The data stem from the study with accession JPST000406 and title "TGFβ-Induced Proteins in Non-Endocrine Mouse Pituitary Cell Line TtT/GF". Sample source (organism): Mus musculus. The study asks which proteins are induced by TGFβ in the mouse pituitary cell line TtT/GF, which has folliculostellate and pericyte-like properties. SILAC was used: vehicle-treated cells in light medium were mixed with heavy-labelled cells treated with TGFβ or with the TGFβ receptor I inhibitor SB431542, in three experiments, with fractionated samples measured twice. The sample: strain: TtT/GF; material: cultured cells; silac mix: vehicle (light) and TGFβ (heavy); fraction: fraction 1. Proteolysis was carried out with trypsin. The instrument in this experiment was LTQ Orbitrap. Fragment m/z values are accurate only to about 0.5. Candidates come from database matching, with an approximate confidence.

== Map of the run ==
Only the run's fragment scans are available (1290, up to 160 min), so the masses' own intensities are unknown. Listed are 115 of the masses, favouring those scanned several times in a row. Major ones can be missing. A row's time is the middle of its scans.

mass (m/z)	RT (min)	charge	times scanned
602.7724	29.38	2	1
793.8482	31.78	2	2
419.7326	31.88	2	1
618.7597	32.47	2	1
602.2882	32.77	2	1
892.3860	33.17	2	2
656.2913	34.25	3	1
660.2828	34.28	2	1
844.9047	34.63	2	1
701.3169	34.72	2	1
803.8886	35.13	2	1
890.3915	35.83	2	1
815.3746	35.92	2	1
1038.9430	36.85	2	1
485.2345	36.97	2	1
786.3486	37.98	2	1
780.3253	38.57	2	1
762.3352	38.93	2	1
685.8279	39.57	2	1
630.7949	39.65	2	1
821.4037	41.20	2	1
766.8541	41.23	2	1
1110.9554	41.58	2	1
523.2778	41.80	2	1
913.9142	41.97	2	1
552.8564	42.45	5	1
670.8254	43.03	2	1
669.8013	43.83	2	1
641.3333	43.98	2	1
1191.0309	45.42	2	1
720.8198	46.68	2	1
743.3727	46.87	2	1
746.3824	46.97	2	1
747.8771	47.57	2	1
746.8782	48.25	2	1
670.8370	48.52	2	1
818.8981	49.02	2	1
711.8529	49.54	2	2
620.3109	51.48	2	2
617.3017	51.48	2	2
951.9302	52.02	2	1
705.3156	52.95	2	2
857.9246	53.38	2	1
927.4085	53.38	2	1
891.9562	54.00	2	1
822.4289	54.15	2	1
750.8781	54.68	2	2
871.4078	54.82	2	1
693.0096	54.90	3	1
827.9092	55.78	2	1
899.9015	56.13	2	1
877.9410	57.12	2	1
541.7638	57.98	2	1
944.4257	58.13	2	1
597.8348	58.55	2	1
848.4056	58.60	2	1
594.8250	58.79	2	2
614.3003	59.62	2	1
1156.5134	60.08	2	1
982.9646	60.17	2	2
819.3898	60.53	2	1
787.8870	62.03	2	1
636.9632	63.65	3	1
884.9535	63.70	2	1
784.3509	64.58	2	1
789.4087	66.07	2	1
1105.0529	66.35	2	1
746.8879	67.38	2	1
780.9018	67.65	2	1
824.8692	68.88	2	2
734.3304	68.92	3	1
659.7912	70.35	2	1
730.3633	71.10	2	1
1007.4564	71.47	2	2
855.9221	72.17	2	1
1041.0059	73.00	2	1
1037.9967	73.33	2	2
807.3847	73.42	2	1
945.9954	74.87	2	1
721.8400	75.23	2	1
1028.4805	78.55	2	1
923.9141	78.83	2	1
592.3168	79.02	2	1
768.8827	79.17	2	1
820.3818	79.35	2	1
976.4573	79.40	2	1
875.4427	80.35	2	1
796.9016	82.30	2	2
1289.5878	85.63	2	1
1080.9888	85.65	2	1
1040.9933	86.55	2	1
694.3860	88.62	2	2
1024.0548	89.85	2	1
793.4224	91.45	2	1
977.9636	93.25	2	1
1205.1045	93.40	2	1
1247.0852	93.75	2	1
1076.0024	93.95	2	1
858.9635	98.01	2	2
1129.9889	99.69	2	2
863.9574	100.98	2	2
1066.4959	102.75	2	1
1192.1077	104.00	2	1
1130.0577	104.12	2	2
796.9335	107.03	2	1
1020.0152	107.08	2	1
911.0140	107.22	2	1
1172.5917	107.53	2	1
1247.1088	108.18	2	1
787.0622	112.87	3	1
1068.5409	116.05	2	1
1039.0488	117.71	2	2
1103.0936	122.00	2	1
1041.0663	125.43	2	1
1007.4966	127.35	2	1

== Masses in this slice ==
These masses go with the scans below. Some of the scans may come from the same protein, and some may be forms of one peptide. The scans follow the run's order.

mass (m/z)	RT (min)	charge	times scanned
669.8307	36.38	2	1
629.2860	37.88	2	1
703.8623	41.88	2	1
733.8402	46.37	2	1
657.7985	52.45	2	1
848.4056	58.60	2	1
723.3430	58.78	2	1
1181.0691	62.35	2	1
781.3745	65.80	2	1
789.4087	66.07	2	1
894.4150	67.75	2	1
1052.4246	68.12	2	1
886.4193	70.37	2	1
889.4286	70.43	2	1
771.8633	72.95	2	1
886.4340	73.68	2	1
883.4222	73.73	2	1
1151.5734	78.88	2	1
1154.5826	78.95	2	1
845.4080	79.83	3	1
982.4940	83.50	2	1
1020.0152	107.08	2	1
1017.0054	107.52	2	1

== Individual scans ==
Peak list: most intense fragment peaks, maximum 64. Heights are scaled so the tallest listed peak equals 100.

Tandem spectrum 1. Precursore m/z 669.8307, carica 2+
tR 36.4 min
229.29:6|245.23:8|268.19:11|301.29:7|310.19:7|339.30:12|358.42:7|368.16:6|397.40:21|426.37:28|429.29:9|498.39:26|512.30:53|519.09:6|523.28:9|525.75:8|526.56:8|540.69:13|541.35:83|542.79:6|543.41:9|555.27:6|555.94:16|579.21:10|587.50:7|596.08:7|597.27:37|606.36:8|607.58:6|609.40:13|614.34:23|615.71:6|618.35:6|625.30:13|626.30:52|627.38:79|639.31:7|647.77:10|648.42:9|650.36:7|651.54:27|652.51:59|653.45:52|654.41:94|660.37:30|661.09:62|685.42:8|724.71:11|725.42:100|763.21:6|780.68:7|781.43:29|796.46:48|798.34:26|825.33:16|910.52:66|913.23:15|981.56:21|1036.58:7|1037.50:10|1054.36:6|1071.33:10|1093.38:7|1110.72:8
Call: LDEANAALDSASR[Label:13C(6)]
Estimated confidence: firm
Could also be: n/a
Source protein: Thyroid hormone receptor interactor 11 (Trip11, B2RY51)
Labelled peaks:
m/z 268.19: y2
m/z 339.30: y3
m/z 426.37: y4
m/z 541.35: y5
m/z 654.41: y6
m/z 725.42: y7
m/z 796.46: y8
m/z 910.52: y9
m/z 981.56: y10
m/z 1110.72: y11
m/z 555.94: y11^2+
m/z 229.29: b2
m/z 429.29: b4
m/z 543.41: b5
m/z 614.34: b6
m/z 685.42: b7
m/z 798.34: b8
m/z 523.28: y5-18
m/z 597.27: b6-17
m/z 781.43: b8-17
m/z 661.09: parent-18^2+

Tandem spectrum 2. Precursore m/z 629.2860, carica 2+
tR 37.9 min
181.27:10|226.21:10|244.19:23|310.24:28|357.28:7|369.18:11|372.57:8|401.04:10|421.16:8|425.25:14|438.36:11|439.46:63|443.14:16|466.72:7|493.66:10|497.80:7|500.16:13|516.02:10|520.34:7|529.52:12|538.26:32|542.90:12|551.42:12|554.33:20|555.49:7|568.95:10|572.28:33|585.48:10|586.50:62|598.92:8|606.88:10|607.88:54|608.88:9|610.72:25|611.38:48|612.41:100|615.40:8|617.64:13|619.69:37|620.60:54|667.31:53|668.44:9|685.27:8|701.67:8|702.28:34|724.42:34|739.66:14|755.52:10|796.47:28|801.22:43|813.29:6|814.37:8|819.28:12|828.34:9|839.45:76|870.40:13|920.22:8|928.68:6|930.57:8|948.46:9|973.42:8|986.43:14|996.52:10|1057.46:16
Call: EAAFDDAVEER[Label:13C(6)]
Estimated confidence: firm
Could also be: n/a
Source protein: Histone-binding protein RBBP4 (Rbbp4, Q60972)
Labelled peaks:
m/z 181.27: y1
m/z 310.24: y2
m/z 439.46: y3
m/z 538.26: y4
m/z 724.42: y6
m/z 839.45: y7
m/z 986.43: y8
m/z 1057.46: y9
m/z 529.52: y9^2+
m/z 819.28: b8
m/z 948.46: b9
m/z 702.28: b7-18
m/z 930.57: b9-18
m/z 244.19: a3
m/z 620.60: parent-18^2+

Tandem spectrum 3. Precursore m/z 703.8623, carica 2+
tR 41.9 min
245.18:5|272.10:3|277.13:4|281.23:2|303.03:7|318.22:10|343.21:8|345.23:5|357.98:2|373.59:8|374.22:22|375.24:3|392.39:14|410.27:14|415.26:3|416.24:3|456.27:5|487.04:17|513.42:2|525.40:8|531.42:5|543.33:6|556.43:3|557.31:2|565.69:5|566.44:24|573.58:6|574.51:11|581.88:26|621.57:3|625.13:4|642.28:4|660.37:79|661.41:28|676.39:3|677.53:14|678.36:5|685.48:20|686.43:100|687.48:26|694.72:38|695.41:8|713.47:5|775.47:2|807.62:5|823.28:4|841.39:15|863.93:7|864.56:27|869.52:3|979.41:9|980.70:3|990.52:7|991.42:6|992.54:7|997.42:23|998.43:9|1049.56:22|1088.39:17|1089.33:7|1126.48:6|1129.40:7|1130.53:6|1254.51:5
Call: DELGQGLQGVEQK[Label:13C(6)]
Estimated confidence: firm
Could also be: n/a
Source protein: Cytoskeleton-associated protein 4 (Ckap4, Q8BMK4)
Labelled peaks:
m/z 281.23: y2
m/z 410.27: y3
m/z 566.44: y5
m/z 807.62: y7
m/z 864.56: y8
m/z 992.54: y9
m/z 1049.56: y10
m/z 581.88: y11^2+
m/z 245.18: b2
m/z 415.26: b4
m/z 543.33: b5
m/z 713.47: b7
m/z 841.39: b8
m/z 997.42: b10
m/z 1126.48: b11
m/z 1254.51: b12
m/z 676.39: y6-18
m/z 525.40: y10^2+ or b5-18
m/z 694.72: parent-18^2+
m/z 998.43: b10 13C

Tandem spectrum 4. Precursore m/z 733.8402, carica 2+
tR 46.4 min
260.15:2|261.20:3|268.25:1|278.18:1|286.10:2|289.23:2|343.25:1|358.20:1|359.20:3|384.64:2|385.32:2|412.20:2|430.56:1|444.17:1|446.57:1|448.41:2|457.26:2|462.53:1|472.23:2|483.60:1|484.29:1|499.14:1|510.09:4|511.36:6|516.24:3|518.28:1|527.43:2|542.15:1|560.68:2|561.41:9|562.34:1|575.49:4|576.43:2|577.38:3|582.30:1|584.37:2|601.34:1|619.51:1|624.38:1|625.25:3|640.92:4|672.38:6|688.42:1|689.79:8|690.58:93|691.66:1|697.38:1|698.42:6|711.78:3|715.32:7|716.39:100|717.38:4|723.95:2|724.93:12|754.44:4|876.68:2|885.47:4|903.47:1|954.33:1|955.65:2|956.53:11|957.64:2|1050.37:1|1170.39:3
Call: APQDVAMEDLEDK[Label:13C(6)]
Estimated confidence: firm
Could also be: n/a
Source protein: Uncharacterized protein C11orf98 homolog (Q9D937)
Labelled peaks:
m/z 625.25: y5
m/z 754.44: y6
m/z 885.47: y7
m/z 956.53: y8
m/z 698.42: y12^2+
m/z 412.20: b4
m/z 511.36: b5
m/z 640.92: y11-18^2+
m/z 724.93: parent-18^2+
m/z 957.64: y8 13C

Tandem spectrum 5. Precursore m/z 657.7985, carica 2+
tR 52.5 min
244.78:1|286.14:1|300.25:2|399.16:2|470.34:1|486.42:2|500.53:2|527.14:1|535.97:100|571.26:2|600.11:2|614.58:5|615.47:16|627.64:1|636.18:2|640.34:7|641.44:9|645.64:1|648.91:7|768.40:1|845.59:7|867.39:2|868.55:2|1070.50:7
Call: DEPGAWEETFK[Label:13C(6)]
Estimated confidence: firm
Could also be: n/a
Source protein: Neutral alpha-glucosidase AB (Ganab, Q8BHN3)
Labelled peaks:
m/z 300.25: y2
m/z 845.59: y6
m/z 1070.50: y9
m/z 535.97: y9^2+
m/z 641.44: y5-18
m/z 648.91: parent-18^2+

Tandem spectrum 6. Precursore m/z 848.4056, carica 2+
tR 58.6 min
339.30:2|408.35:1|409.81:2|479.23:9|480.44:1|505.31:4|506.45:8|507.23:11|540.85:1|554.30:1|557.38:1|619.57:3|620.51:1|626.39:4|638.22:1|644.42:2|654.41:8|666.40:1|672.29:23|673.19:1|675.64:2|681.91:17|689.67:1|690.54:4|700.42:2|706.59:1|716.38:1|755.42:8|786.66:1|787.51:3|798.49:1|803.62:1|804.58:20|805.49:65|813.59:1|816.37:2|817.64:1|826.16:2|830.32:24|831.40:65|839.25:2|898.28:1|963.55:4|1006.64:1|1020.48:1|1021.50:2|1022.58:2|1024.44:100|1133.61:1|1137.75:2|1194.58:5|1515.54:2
Call: ADFPAGIPEC[Carbamidomethyl]GTDALR[Label:13C(6)]
Estimated confidence: firm
Could also be: n/a
Source protein: Valine--tRNA ligase (Vars1, Q9Z1Q9)
Labelled peaks:
m/z 1024.44: y9
m/z 1194.58: y11
m/z 681.91: y13^2+
m/z 755.42: y14^2+
m/z 672.29: b7
m/z 1515.54: b15
m/z 654.41: b7-18
m/z 839.25: parent-18^2+
m/z 673.19: b7 13C

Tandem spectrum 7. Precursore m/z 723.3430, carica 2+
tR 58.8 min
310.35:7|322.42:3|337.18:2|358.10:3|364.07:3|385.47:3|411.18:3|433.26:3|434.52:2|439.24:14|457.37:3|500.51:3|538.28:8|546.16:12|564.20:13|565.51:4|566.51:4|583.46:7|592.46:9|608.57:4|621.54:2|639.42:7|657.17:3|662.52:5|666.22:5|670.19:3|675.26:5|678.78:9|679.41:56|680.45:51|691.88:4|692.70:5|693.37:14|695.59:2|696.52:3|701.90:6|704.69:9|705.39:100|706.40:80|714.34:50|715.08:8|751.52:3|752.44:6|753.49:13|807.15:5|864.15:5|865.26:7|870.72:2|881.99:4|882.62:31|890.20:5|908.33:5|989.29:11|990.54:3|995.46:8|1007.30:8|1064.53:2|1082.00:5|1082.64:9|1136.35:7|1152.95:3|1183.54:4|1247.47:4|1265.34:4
Call: DFTSLENTVEER[Label:13C(6)]
Estimated confidence: firm
Could also be: n/a
Source protein: Cytoskeleton-associated protein 4 (Ckap4, Q8BMK4)
Labelled peaks:
m/z 310.35: y2
m/z 439.24: y3
m/z 538.28: y4
m/z 639.42: y5
m/z 753.49: y6
m/z 882.62: y7
m/z 995.46: y8
m/z 1082.64: y9
m/z 1183.54: y10
m/z 592.46: y10^2+
m/z 364.07: b3
m/z 564.20: b5
m/z 693.37: b6
m/z 908.33: b8
m/z 1064.53: y9-18
m/z 433.26: b4-18
m/z 546.16: b5-18
m/z 675.26: b6-18
m/z 990.54: b9-17
m/z 1247.47: b11-18
m/z 714.34: parent-18^2+

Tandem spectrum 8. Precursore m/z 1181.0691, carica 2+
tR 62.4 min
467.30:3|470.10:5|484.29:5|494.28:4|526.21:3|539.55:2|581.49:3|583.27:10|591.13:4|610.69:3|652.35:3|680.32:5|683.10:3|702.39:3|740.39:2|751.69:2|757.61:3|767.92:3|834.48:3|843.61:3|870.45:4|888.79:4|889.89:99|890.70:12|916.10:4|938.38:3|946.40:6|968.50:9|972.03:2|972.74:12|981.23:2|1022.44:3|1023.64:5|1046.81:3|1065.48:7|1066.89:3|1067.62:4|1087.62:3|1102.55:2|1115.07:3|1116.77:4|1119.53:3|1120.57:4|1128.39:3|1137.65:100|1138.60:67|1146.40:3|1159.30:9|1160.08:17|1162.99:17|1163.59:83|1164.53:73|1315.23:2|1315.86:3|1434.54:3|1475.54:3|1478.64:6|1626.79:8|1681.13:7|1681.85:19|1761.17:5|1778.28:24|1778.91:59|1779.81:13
Call: AIVDALPPPC[Carbamidomethyl]ESAC[Carbamidomethyl]SLPTDVDK[Label:13C(6)]
Estimated confidence: tentative
Could also be: n/a
Source protein: Inorganic pyrophosphatase (Ppa1, Q9D819), if the peptide is right
Labelled peaks:
m/z 889.89: y16^2+
m/z 946.40: y17^2+
m/z 470.10: b5
m/z 1163.59: b11
m/z 1022.44: y9-18
m/z 652.35: a7
m/z 583.27: y5 or b6
m/z 1681.85: b16 or y15
m/z 1778.91: y16 or b17
m/z 1164.53: b11 13C

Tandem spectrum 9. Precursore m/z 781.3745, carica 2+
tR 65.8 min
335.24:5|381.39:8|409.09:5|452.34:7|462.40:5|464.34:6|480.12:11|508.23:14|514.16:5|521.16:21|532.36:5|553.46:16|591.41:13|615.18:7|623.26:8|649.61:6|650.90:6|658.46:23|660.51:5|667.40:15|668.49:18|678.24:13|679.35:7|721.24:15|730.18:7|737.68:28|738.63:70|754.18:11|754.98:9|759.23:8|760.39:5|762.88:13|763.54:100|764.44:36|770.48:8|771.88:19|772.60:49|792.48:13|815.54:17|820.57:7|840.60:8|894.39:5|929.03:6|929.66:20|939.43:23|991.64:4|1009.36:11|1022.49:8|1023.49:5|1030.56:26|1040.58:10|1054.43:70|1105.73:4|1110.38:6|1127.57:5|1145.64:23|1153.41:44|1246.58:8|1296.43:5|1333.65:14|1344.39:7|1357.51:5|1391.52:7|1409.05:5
Call: LDSTDTNFDTWIK[Label:13C(6)]
Estimated confidence: firm
Could also be: n/a
Source protein: Protein SGT1 homolog (Sugt1, Q9CX34)
Labelled peaks:
m/z 452.34: y3
m/z 553.46: y4
m/z 668.49: y5
m/z 815.54: y6
m/z 929.66: y7
m/z 1030.56: y8
m/z 1145.64: y9
m/z 1246.58: y10
m/z 1333.65: y11
m/z 667.40: y11^2+
m/z 532.36: b5
m/z 894.39: b8
m/z 1009.36: b9
m/z 1127.57: y9-18
m/z 658.46: y11-18^2+
m/z 514.16: b5-18
m/z 991.64: b9-18
m/z 772.60: parent-18^2+

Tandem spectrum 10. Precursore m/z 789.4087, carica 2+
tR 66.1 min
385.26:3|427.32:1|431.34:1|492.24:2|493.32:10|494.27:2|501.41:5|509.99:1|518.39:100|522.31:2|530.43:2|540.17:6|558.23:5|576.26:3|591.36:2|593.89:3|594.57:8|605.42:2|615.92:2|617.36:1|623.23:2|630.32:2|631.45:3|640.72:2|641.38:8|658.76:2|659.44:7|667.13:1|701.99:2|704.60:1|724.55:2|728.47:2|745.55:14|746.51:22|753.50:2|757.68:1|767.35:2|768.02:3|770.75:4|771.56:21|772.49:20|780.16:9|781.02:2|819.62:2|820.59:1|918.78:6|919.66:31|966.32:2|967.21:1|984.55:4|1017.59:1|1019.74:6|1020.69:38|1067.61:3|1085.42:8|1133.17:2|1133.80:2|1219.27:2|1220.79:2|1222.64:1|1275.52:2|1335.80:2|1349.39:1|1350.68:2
Call: ELDSITPDITPGWK[Label:13C(6)]
Estimated confidence: firm
Could also be: n/a
Source protein: MICOS complex subunit Mic60 (Immt, Q8CAQ8)
Labelled peaks:
m/z 493.32: y4
m/z 594.57: y5
m/z 919.66: y8
m/z 1020.69: y9
m/z 1335.80: y12
m/z 558.23: b5
m/z 659.44: b6
m/z 984.55: b9
m/z 1085.42: b10
m/z 576.26: y5-18
m/z 540.17: b5-18
m/z 641.38: b6-18
m/z 1067.61: b10-18
m/z 530.43: a5
m/z 631.45: a6
m/z 780.16: parent-18^2+
m/z 494.27: y4 13C

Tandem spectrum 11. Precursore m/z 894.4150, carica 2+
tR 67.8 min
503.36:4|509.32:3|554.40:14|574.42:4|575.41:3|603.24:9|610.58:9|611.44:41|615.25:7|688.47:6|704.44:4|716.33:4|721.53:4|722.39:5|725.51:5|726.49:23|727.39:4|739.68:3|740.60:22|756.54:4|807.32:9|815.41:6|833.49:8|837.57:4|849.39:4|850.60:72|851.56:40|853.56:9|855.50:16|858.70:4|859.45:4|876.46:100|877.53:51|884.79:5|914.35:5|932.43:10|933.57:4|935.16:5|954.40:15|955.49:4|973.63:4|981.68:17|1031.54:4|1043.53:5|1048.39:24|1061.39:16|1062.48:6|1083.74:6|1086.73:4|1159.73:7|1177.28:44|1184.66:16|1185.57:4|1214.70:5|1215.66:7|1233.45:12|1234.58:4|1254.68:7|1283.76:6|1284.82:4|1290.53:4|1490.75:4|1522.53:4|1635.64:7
Call: DC[Carbamidomethyl]EEC[Carbamidomethyl]IQLEPTFIK[Label:13C(6)]
Estimated confidence: firm
Could also be: n/a
Source protein: Stress-induced-phosphoprotein 1 (Stip1, Q60864)
Labelled peaks:
m/z 611.44: y5
m/z 740.60: y6
m/z 853.56: y7
m/z 981.68: y8
m/z 1254.68: y10
m/z 807.32: b6
m/z 1048.39: b8
m/z 1177.28: b9
m/z 1522.53: b12
m/z 1635.64: b13
m/z 722.39: y6-18
m/z 1031.54: b8-17

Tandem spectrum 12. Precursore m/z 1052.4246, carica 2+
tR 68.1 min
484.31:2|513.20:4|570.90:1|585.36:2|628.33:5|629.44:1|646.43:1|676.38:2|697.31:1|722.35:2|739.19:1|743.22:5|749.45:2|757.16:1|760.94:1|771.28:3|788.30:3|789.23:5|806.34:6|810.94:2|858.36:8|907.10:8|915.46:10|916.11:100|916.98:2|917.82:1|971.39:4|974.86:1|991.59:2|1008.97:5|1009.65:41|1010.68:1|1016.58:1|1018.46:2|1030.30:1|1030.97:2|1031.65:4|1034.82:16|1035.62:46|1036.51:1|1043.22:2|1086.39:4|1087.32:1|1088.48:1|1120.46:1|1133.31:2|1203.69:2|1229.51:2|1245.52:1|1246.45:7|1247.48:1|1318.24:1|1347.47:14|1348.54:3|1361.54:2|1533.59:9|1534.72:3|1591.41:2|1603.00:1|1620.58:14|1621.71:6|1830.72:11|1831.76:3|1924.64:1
Call: C[Carbamidomethyl]IPISWTC[Carbamidomethyl]DLDDDC[Carbamidomethyl]GDR[Label:13C(6)]
Estimated confidence: firm
Could also be: n/a
Source protein: Prolow-density lipoprotein receptor-related protein 1 (Lrp1, Q91ZX7)
Labelled peaks:
m/z 513.20: y4
m/z 628.33: y5
m/z 743.22: y6
m/z 971.39: y8
m/z 1086.39: y9
m/z 1347.47: y11
m/z 1533.59: y12
m/z 1620.58: y13
m/z 810.94: y13^2+
m/z 1830.72: y15
m/z 916.11: y15^2+
m/z 1018.46: b8
m/z 1361.54: b11
m/z 907.10: y15-18^2+
m/z 858.36: b7 or y7
m/z 629.44: y5 13C
m/z 1087.32: y9 13C
m/z 1348.54: y11 13C
m/z 1534.72: y12 13C
m/z 1621.71: y13 13C
m/z 1831.76: y15 13C

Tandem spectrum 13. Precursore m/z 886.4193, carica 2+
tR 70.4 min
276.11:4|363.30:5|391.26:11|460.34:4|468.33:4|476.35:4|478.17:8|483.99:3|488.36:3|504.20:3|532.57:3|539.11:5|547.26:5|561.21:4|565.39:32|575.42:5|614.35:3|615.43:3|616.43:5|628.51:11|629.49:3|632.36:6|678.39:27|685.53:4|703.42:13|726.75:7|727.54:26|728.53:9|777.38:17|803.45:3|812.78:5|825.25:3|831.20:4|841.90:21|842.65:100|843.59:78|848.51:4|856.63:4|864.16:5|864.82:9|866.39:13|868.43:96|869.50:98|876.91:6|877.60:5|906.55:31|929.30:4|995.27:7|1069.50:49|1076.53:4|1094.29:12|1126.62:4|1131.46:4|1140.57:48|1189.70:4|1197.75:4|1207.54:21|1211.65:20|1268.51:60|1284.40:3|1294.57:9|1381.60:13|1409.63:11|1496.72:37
Call: FQDLGAAYEVLSDSEK
Estimated confidence: firm
Could also be: n/a
Source protein: DnaJ homolog subfamily B member 11 (Dnajb11, Q99KV1)
Labelled peaks:
m/z 478.17: y4
m/z 565.39: y5
m/z 678.39: y6
m/z 777.38: y7
m/z 906.55: y8
m/z 1069.50: y9
m/z 1140.57: y10
m/z 1211.65: y11
m/z 1268.51: y12
m/z 1381.60: y13
m/z 1496.72: y14
m/z 391.26: b3
m/z 504.20: b4
m/z 561.21: b5
m/z 632.36: b6
m/z 703.42: b7
m/z 866.39: b8
m/z 995.27: b9
m/z 1094.29: b10
m/z 1207.54: b11
m/z 1294.57: b12
m/z 1409.63: b13
m/z 460.34: y4-18
m/z 547.26: y5-18
m/z 614.35: b6-18
m/z 685.53: b7-18
m/z 848.51: b8-18
m/z 1076.53: b10-18
m/z 1189.70: b11-18
m/z 476.35: a4
m/z 877.60: parent-18^2+

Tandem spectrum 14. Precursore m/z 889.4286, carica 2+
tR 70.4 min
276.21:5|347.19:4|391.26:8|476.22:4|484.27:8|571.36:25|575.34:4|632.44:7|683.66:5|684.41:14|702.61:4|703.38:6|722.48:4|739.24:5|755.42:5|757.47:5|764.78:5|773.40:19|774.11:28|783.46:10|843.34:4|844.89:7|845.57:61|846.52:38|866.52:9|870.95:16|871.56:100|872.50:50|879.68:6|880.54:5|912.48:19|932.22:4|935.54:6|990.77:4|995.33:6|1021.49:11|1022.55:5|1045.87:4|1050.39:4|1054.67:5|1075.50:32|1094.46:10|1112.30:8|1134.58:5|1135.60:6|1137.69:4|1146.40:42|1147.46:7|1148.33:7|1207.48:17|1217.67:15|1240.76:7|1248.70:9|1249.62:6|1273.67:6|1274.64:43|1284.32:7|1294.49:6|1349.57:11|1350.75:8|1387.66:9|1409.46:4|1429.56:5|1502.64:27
Compared with scan 13, this peptide measures about 6.02 Da heavier. The peaks in common include scan 13's b3, b6, b7, b8, b9, b10, b11 and b12. Shifted by that mass: scan 13's y4 to 484.27, y5 to 571.36, y6 to 684.41, y7 to 783.46, y8 to 912.48.
Call: FQDLGAAYEVLSDSEK[Label:13C(6)]
Estimated confidence: firm
Could also be: n/a
Source protein: DnaJ homolog subfamily B member 11 (Dnajb11, Q99KV1)
Labelled peaks:
m/z 484.27: y4
m/z 571.36: y5
m/z 684.41: y6
m/z 783.46: y7
m/z 912.48: y8
m/z 1075.50: y9
m/z 1146.40: y10
m/z 1217.67: y11
m/z 1274.64: y12
m/z 1387.66: y13
m/z 1502.64: y14
m/z 276.21: b2
m/z 391.26: b3
m/z 632.44: b6
m/z 703.38: b7
m/z 866.52: b8
m/z 995.33: b9
m/z 1094.46: b10
m/z 1207.48: b11
m/z 1294.49: b12
m/z 476.22: a4
m/z 1147.46: y10 13C

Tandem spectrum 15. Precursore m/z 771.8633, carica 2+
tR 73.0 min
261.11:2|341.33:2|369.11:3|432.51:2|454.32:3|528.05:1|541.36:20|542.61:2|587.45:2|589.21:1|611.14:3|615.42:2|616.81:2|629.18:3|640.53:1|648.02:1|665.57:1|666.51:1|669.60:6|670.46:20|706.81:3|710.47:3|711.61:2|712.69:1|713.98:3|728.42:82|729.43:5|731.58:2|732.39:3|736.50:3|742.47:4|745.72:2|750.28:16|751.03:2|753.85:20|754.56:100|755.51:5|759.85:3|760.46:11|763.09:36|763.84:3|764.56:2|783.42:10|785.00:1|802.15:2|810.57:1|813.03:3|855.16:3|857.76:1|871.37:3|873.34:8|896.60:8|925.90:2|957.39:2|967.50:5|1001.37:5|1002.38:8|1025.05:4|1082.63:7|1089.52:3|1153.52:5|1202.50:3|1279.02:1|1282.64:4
Call: MEEADALIESLC[Carbamidomethyl]R[Label:13C(6)]
Estimated confidence: firm
Could also be: n/a
Source protein: 26S proteasome non-ATPase regulatory subunit 1 (Psmd1, Q3TXS7)
Labelled peaks:
m/z 341.33: y2
m/z 454.32: y3
m/z 541.36: y4
m/z 670.46: y5
m/z 783.42: y6
m/z 896.60: y7
m/z 967.50: y8
m/z 1082.63: y9
m/z 1153.52: y10
m/z 1282.64: y11
m/z 760.46: b7
m/z 873.34: b8
m/z 1002.38: b9
m/z 1089.52: b10
m/z 1202.50: b11
m/z 629.18: b6-18
m/z 742.47: b7-18
m/z 732.39: a7
m/z 763.09: parent-18^2+

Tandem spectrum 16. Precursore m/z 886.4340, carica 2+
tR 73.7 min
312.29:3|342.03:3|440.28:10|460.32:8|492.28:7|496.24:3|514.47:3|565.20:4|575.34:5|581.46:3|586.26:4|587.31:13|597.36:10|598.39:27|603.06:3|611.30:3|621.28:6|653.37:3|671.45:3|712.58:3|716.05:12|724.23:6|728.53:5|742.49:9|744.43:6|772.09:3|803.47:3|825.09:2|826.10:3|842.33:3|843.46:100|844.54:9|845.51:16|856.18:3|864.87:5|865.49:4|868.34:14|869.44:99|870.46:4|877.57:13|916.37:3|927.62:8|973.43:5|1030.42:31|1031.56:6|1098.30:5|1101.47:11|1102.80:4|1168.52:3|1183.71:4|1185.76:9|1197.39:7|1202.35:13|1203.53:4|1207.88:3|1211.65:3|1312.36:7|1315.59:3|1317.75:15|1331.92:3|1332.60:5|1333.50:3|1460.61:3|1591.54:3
Call: LDILDTAGQEEFGAMR[Label:13C(6)]
Estimated confidence: firm
Could also be: n/a
Source protein: Ras-related protein R-Ras2 (Rras2, P62071) (or a close relative)
Labelled peaks:
m/z 312.29: y2
m/z 440.28: y4
m/z 587.31: y5
m/z 845.51: y7
m/z 973.43: y8
m/z 1030.42: y9
m/z 1101.47: y10
m/z 1202.35: y11
m/z 1317.75: y12
m/z 716.05: y13^2+
m/z 671.45: b6
m/z 742.49: b7
m/z 927.62: b9
m/z 1185.76: b11
m/z 1332.60: b12
m/z 1460.61: b14
m/z 653.37: b6-18
m/z 1168.52: b11-17
m/z 1315.59: b12-17
m/z 877.57: parent-18^2+
m/z 1031.56: y9 13C
m/z 1203.53: y11 13C
m/z 1333.50: b12 13C

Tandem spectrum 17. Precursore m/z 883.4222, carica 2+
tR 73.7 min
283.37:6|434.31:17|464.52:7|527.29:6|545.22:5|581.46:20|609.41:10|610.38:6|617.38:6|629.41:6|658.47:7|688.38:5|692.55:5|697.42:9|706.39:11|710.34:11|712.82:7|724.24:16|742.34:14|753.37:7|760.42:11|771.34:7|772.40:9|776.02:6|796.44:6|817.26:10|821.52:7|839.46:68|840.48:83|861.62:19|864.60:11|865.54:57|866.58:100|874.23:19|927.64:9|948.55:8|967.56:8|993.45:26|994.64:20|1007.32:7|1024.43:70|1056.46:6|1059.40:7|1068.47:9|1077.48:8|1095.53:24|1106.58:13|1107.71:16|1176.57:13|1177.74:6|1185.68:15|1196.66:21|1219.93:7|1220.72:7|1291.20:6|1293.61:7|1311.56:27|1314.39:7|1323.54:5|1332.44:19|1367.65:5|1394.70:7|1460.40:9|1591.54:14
Relative to scan 16, this peptide measures about 6.02 Da lighter. The peaks in common include that scan's b7, b9, b11 and b12. Shifted by that mass: scan 16's y4 to 434.31, y5 to 581.46, y7 to 839.46, y8 to 967.56, y9 to 1024.43.
Call: LDILDTAGQEEFGAMR
Estimated confidence: firm
Could also be: n/a
Source protein: Ras-related protein R-Ras2 (Rras2, P62071) (or a close relative)
Labelled peaks:
m/z 434.31: y4
m/z 581.46: y5
m/z 710.34: y6
m/z 839.46: y7
m/z 967.56: y8
m/z 1024.43: y9
m/z 1095.53: y10
m/z 1196.66: y11
m/z 1311.56: y12
m/z 712.82: y13^2+
m/z 742.34: b7
m/z 927.64: b9
m/z 1056.46: b10
m/z 1185.68: b11
m/z 1332.44: b12
m/z 1591.54: b15
m/z 821.52: y7-18
m/z 1007.32: y9-17
m/z 1077.48: y10-18
m/z 1293.61: y12-18
m/z 760.42: y14-18^2+
m/z 724.24: b7-18
m/z 874.23: parent-18^2+

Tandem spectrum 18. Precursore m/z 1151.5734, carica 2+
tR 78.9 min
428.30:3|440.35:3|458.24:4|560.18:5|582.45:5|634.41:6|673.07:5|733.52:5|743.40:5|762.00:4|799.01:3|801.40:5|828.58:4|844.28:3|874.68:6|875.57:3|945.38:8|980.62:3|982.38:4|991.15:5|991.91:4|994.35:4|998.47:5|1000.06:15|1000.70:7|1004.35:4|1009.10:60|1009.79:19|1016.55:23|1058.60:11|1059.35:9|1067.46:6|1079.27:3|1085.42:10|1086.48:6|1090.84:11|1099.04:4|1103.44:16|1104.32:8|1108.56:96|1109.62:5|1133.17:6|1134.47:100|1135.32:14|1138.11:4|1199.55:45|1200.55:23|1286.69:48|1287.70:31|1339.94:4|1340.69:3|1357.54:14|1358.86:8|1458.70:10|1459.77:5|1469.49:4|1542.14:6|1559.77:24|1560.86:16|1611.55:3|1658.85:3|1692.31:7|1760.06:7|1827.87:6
Call: GEVPC[Carbamidomethyl]TVTTASPLDDAVLSELK
Estimated confidence: firm
Could also be: n/a
Source protein: ATP synthase peripheral stalk subunit OSCP, mitochondrial (Atp5po, Q9DB20)
Labelled peaks:
m/z 1199.55: y11
m/z 1286.69: y12
m/z 1357.54: y13
m/z 1458.70: y14
m/z 1559.77: y15
m/z 1658.85: y16
m/z 1009.10: y19^2+
m/z 1058.60: y20^2+
m/z 743.40: b7
m/z 844.28: b8
m/z 945.38: b9
m/z 1016.55: b10
m/z 1103.44: b11
m/z 1200.55: b12
m/z 458.24: y4-18
m/z 1000.06: y19-18^2+
m/z 998.47: b10-18
m/z 1085.42: b11-18
m/z 1086.48: b11-18 13C
m/z 1104.32: b11 13C
m/z 1287.70: y12 13C
m/z 1459.77: y14 13C
m/z 1560.86: y15 13C

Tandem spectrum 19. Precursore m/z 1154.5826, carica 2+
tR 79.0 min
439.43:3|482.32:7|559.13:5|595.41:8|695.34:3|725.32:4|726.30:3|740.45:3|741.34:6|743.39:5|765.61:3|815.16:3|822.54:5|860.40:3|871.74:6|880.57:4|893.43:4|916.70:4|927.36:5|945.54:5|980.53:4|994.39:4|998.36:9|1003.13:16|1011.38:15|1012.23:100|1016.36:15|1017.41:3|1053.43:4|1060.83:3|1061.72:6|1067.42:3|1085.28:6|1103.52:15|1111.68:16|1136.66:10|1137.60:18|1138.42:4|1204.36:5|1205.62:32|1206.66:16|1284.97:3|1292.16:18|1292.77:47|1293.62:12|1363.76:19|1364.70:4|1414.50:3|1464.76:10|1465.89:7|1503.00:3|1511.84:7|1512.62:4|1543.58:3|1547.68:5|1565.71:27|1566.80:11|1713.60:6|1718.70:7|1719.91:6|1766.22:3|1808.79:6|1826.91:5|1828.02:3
Relative to scan 18, the neutral mass is about 6.02 Da heavier. The peaks in common include that scan's b7, b9, b10 and b11. Moved by the same mass: that scan's y11 to 1205.62, y12 to 1292.77, y13 to 1363.76, y14 to 1464.76, y15 to 1565.71.
Call: GEVPC[Carbamidomethyl]TVTTASPLDDAVLSELK[Label:13C(6)]
Estimated confidence: firm
Could also be: n/a
Source protein: ATP synthase peripheral stalk subunit OSCP, mitochondrial (Atp5po, Q9DB20)
Labelled peaks:
m/z 482.32: y4
m/z 595.41: y5
m/z 765.61: y7
m/z 880.57: y8
m/z 1205.62: y11
m/z 1292.77: y12
m/z 1363.76: y13
m/z 1464.76: y14
m/z 1565.71: y15
m/z 1012.23: y19^2+
m/z 1061.72: y20^2+
m/z 743.39: b7
m/z 945.54: b9
m/z 1016.36: b10
m/z 1103.52: b11
m/z 1543.58: b15
m/z 1826.91: b18
m/z 1003.13: y19-18^2+
m/z 725.32: b7-18
m/z 927.36: b9-18
m/z 998.36: b10-18
m/z 1017.41: b10 13C
m/z 1206.66: y11 13C
m/z 1293.62: y12 13C
m/z 1364.70: y13 13C
m/z 1465.89: y14 13C
m/z 1566.80: y15 13C
m/z 1828.02: b18 13C

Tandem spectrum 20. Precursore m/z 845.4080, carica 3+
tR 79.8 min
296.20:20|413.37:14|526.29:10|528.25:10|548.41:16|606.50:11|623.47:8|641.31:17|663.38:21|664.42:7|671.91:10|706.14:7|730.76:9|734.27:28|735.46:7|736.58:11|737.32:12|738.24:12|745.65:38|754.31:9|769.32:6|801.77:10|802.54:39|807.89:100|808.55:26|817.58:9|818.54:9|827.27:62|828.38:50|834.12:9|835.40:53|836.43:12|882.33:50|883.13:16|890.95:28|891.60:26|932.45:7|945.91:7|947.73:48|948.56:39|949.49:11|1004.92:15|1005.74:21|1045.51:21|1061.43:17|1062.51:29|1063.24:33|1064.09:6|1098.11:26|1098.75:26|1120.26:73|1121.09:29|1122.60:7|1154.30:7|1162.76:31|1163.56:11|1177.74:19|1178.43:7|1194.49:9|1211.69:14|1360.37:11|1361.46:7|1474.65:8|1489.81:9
Call: LPEADDIQYPSMLLLTADHDDR[Label:13C(6)]
Estimated confidence: firm
Could also be: n/a
Source protein: Prolyl endopeptidase (Prep, Q9QUR6)
Labelled peaks:
m/z 296.20: y2
m/z 548.41: y4
m/z 663.38: y5
m/z 734.27: y6
m/z 835.40: y7
m/z 1061.43: y9
m/z 1489.81: y13
m/z 745.65: y13^2+
m/z 827.27: y14^2+
m/z 890.95: y15^2+
m/z 947.73: y16^2+
m/z 1004.92: y17^2+
m/z 1098.11: y19^2+
m/z 1162.76: y20^2+
m/z 807.89: y21^3+
m/z 526.29: b5
m/z 641.31: b6
m/z 754.31: b7
m/z 882.33: b8
m/z 1045.51: b9
m/z 1120.26: b20^2+
m/z 1177.74: b21^2+
m/z 623.47: b6-18
m/z 606.50: b11-18^2+
m/z 671.91: b12-18^2+
m/z 1062.51: y18^2+ or b19^2+
m/z 664.42: y5 13C
m/z 735.46: y6 13C
m/z 836.43: y7 13C

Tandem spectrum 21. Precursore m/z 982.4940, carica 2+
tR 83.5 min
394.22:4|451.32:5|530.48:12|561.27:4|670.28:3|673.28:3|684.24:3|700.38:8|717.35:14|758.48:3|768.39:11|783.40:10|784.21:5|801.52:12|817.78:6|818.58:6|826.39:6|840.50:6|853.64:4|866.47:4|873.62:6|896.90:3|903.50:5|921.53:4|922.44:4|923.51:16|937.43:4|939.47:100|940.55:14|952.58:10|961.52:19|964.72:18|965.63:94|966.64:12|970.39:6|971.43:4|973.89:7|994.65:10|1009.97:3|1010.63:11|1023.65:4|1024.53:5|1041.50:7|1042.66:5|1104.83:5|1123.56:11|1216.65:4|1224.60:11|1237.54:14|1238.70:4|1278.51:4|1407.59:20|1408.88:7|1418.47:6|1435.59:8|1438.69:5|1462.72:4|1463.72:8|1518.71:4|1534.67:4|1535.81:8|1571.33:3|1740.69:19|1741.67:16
Call: DTLVQGLNEAGDDLEAVAK[Label:13C(6)]
Estimated confidence: firm
Could also be: n/a
Source protein: eIF5-mimic protein 1 (Bzw2, Q91VK1)
Labelled peaks:
m/z 394.22: y4
m/z 866.47: y8
m/z 923.51: y9
m/z 994.65: y10
m/z 1123.56: y11
m/z 1237.54: y12
m/z 1407.59: y14
m/z 1535.81: y15
m/z 768.39: y15^2+
m/z 970.39: b9
m/z 1041.50: b10
m/z 1740.69: b17
m/z 1518.71: y15-17
m/z 952.58: b9-18
m/z 1023.65: b10-18
m/z 1024.53: b10-17
m/z 971.43: b9 13C
m/z 1042.66: b10 13C
m/z 1238.70: y12 13C
m/z 1741.67: b17 13C

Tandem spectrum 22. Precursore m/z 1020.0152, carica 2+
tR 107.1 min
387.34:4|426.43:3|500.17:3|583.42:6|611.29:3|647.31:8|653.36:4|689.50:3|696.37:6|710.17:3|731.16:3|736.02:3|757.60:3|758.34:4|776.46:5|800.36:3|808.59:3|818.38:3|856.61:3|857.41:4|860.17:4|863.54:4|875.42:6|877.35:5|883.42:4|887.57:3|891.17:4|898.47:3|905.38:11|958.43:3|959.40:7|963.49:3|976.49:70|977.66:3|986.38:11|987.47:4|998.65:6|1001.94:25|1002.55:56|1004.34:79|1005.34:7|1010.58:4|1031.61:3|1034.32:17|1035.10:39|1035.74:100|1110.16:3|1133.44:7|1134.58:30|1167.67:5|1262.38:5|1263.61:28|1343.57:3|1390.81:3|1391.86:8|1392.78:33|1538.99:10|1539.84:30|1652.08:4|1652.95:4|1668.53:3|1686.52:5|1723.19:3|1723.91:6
Call: WEALFEEVPELLTEAEK[Label:13C(6)]
Estimated confidence: firm
Could also be: n/a
Source protein: Bifunctional purine biosynthesis protein ATIC (Atic, Q9CWJ9)
Labelled peaks:
m/z 583.42: y5
m/z 696.37: y6
m/z 1035.74: y9
m/z 1134.58: y10
m/z 1263.61: y11
m/z 1392.78: y12
m/z 1539.84: y13
m/z 1652.95: y14
m/z 1723.91: y15
m/z 387.34: b3
m/z 500.17: b4
m/z 647.31: b5
m/z 776.46: b6
m/z 905.38: b7
m/z 1004.34: b8
m/z 1343.57: b11
m/z 758.34: b6-18
m/z 887.57: b7-18
m/z 986.38: b8-18
m/z 877.35: a7
m/z 976.49: a8
m/z 987.47: b8-18 13C
m/z 1005.34: b8 13C

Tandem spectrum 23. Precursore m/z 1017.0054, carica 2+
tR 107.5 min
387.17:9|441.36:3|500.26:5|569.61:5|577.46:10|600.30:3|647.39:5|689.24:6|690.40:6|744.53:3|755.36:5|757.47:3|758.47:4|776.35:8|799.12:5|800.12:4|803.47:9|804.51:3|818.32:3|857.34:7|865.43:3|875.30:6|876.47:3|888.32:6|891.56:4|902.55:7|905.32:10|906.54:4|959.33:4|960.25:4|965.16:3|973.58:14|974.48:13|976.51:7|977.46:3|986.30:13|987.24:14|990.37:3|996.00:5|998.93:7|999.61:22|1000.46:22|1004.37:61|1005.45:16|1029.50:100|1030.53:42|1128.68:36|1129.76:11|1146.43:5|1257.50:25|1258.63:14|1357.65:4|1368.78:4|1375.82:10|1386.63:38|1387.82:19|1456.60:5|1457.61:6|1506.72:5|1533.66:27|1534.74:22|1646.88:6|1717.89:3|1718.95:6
Against scan 22, this peptide measures about 6.02 Da lighter. The peaks in common include scan 22's b3, b4, b5, b6, b7 and b8. Shifted by that mass: scan 22's y5 to 577.46, y6 to 690.40, y9 to 1029.50, y10 to 1128.68, y11 to 1257.50.
Call: WEALFEEVPELLTEAEK
Estimated confidence: firm
Could also be: n/a
Source protein: Bifunctional purine biosynthesis protein ATIC (Atic, Q9CWJ9)
Labelled peaks:
m/z 577.46: y5
m/z 690.40: y6
m/z 803.47: y7
m/z 1029.50: y9
m/z 1128.68: y10
m/z 1257.50: y11
m/z 1386.63: y12
m/z 1533.66: y13
m/z 1646.88: y14
m/z 1717.89: y15
m/z 387.17: b3
m/z 500.26: b4
m/z 647.39: b5
m/z 776.35: b6
m/z 905.32: b7
m/z 1004.37: b8
m/z 1456.60: b12
m/z 1368.78: y12-18
m/z 986.30: b8-18
m/z 976.51: a8
m/z 804.51: y7 13C
m/z 1005.45: b8 13C
m/z 1030.53: y9 13C
m/z 1129.76: y10 13C
m/z 1258.63: y11 13C
m/z 1387.82: y12 13C
m/z 1457.61: b12 13C
m/z 1534.74: y13 13C

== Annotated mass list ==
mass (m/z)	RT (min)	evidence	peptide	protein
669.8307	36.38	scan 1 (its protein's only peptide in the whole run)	LDEANAALDSASR[Label:13C(6)]	Trip11 (rests on one peptide)
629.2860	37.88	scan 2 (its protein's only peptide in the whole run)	EAAFDDAVEER[Label:13C(6)]	Rbbp4 (rests on one peptide)
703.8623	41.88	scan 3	DELGQGLQGVEQK[Label:13C(6)]	Ckap4
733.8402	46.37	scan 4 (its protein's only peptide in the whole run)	APQDVAMEDLEDK[Label:13C(6)]	Uncharacterized protein C11orf98 homolog (Q9D937) (rests on one peptide)
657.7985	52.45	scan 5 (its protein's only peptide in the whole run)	DEPGAWEETFK[Label:13C(6)]	Ganab (rests on one peptide)
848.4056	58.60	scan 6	ADFPAGIPEC[Carbamidomethyl]GTDALR[Label:13C(6)]	Vars1
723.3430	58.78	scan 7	DFTSLENTVEER[Label:13C(6)]	Ckap4
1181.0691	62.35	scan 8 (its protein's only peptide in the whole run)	AIVDALPPPC[Carbamidomethyl]ESAC[Carbamidomethyl]SLPTDVDK[Label:13C(6)] (only a guess)	Ppa1, if the peptide is right (rests on one peptide)
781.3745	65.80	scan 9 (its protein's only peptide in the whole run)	LDSTDTNFDTWIK[Label:13C(6)]	Sugt1 (rests on one peptide)
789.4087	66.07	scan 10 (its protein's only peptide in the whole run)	ELDSITPDITPGWK[Label:13C(6)]	Immt (rests on one peptide)
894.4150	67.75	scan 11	DC[Carbamidomethyl]EEC[Carbamidomethyl]IQLEPTFIK[Label:13C(6)]	Stip1
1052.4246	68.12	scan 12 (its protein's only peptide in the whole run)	C[Carbamidomethyl]IPISWTC[Carbamidomethyl]DLDDDC[Carbamidomethyl]GDR[Label:13C(6)]	Lrp1 (rests on one peptide)
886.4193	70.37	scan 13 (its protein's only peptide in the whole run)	FQDLGAAYEVLSDSEK	Dnajb11 (rests on one peptide)
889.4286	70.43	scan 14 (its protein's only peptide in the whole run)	FQDLGAAYEVLSDSEK[Label:13C(6)]	Dnajb11 (rests on one peptide)
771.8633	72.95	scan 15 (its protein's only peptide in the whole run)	MEEADALIESLC[Carbamidomethyl]R[Label:13C(6)]	Psmd1 (rests on one peptide)
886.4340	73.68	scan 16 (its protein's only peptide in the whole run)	LDILDTAGQEEFGAMR[Label:13C(6)]	Rras2 (or a close relative) (rests on one peptide)
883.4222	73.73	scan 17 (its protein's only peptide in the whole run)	LDILDTAGQEEFGAMR	Rras2 (or a close relative) (rests on one peptide)
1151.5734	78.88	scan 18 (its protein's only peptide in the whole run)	GEVPC[Carbamidomethyl]TVTTASPLDDAVLSELK	Atp5po (rests on one peptide)
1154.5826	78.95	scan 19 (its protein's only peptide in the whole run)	GEVPC[Carbamidomethyl]TVTTASPLDDAVLSELK[Label:13C(6)]	Atp5po (rests on one peptide)
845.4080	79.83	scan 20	LPEADDIQYPSMLLLTADHDDR[Label:13C(6)]	Prep
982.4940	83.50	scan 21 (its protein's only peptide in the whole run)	DTLVQGLNEAGDDLEAVAK[Label:13C(6)]	Bzw2 (rests on one peptide)
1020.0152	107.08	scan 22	WEALFEEVPELLTEAEK[Label:13C(6)]	Atic
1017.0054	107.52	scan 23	WEALFEEVPELLTEAEK	Atic

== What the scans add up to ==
- Scans 3 and 7: 2 peptides of Cytoskeleton-associated protein 4 (Ckap4, Q8BMK4). These scans cover residues 128-140 and 208-219 of its 575 residues.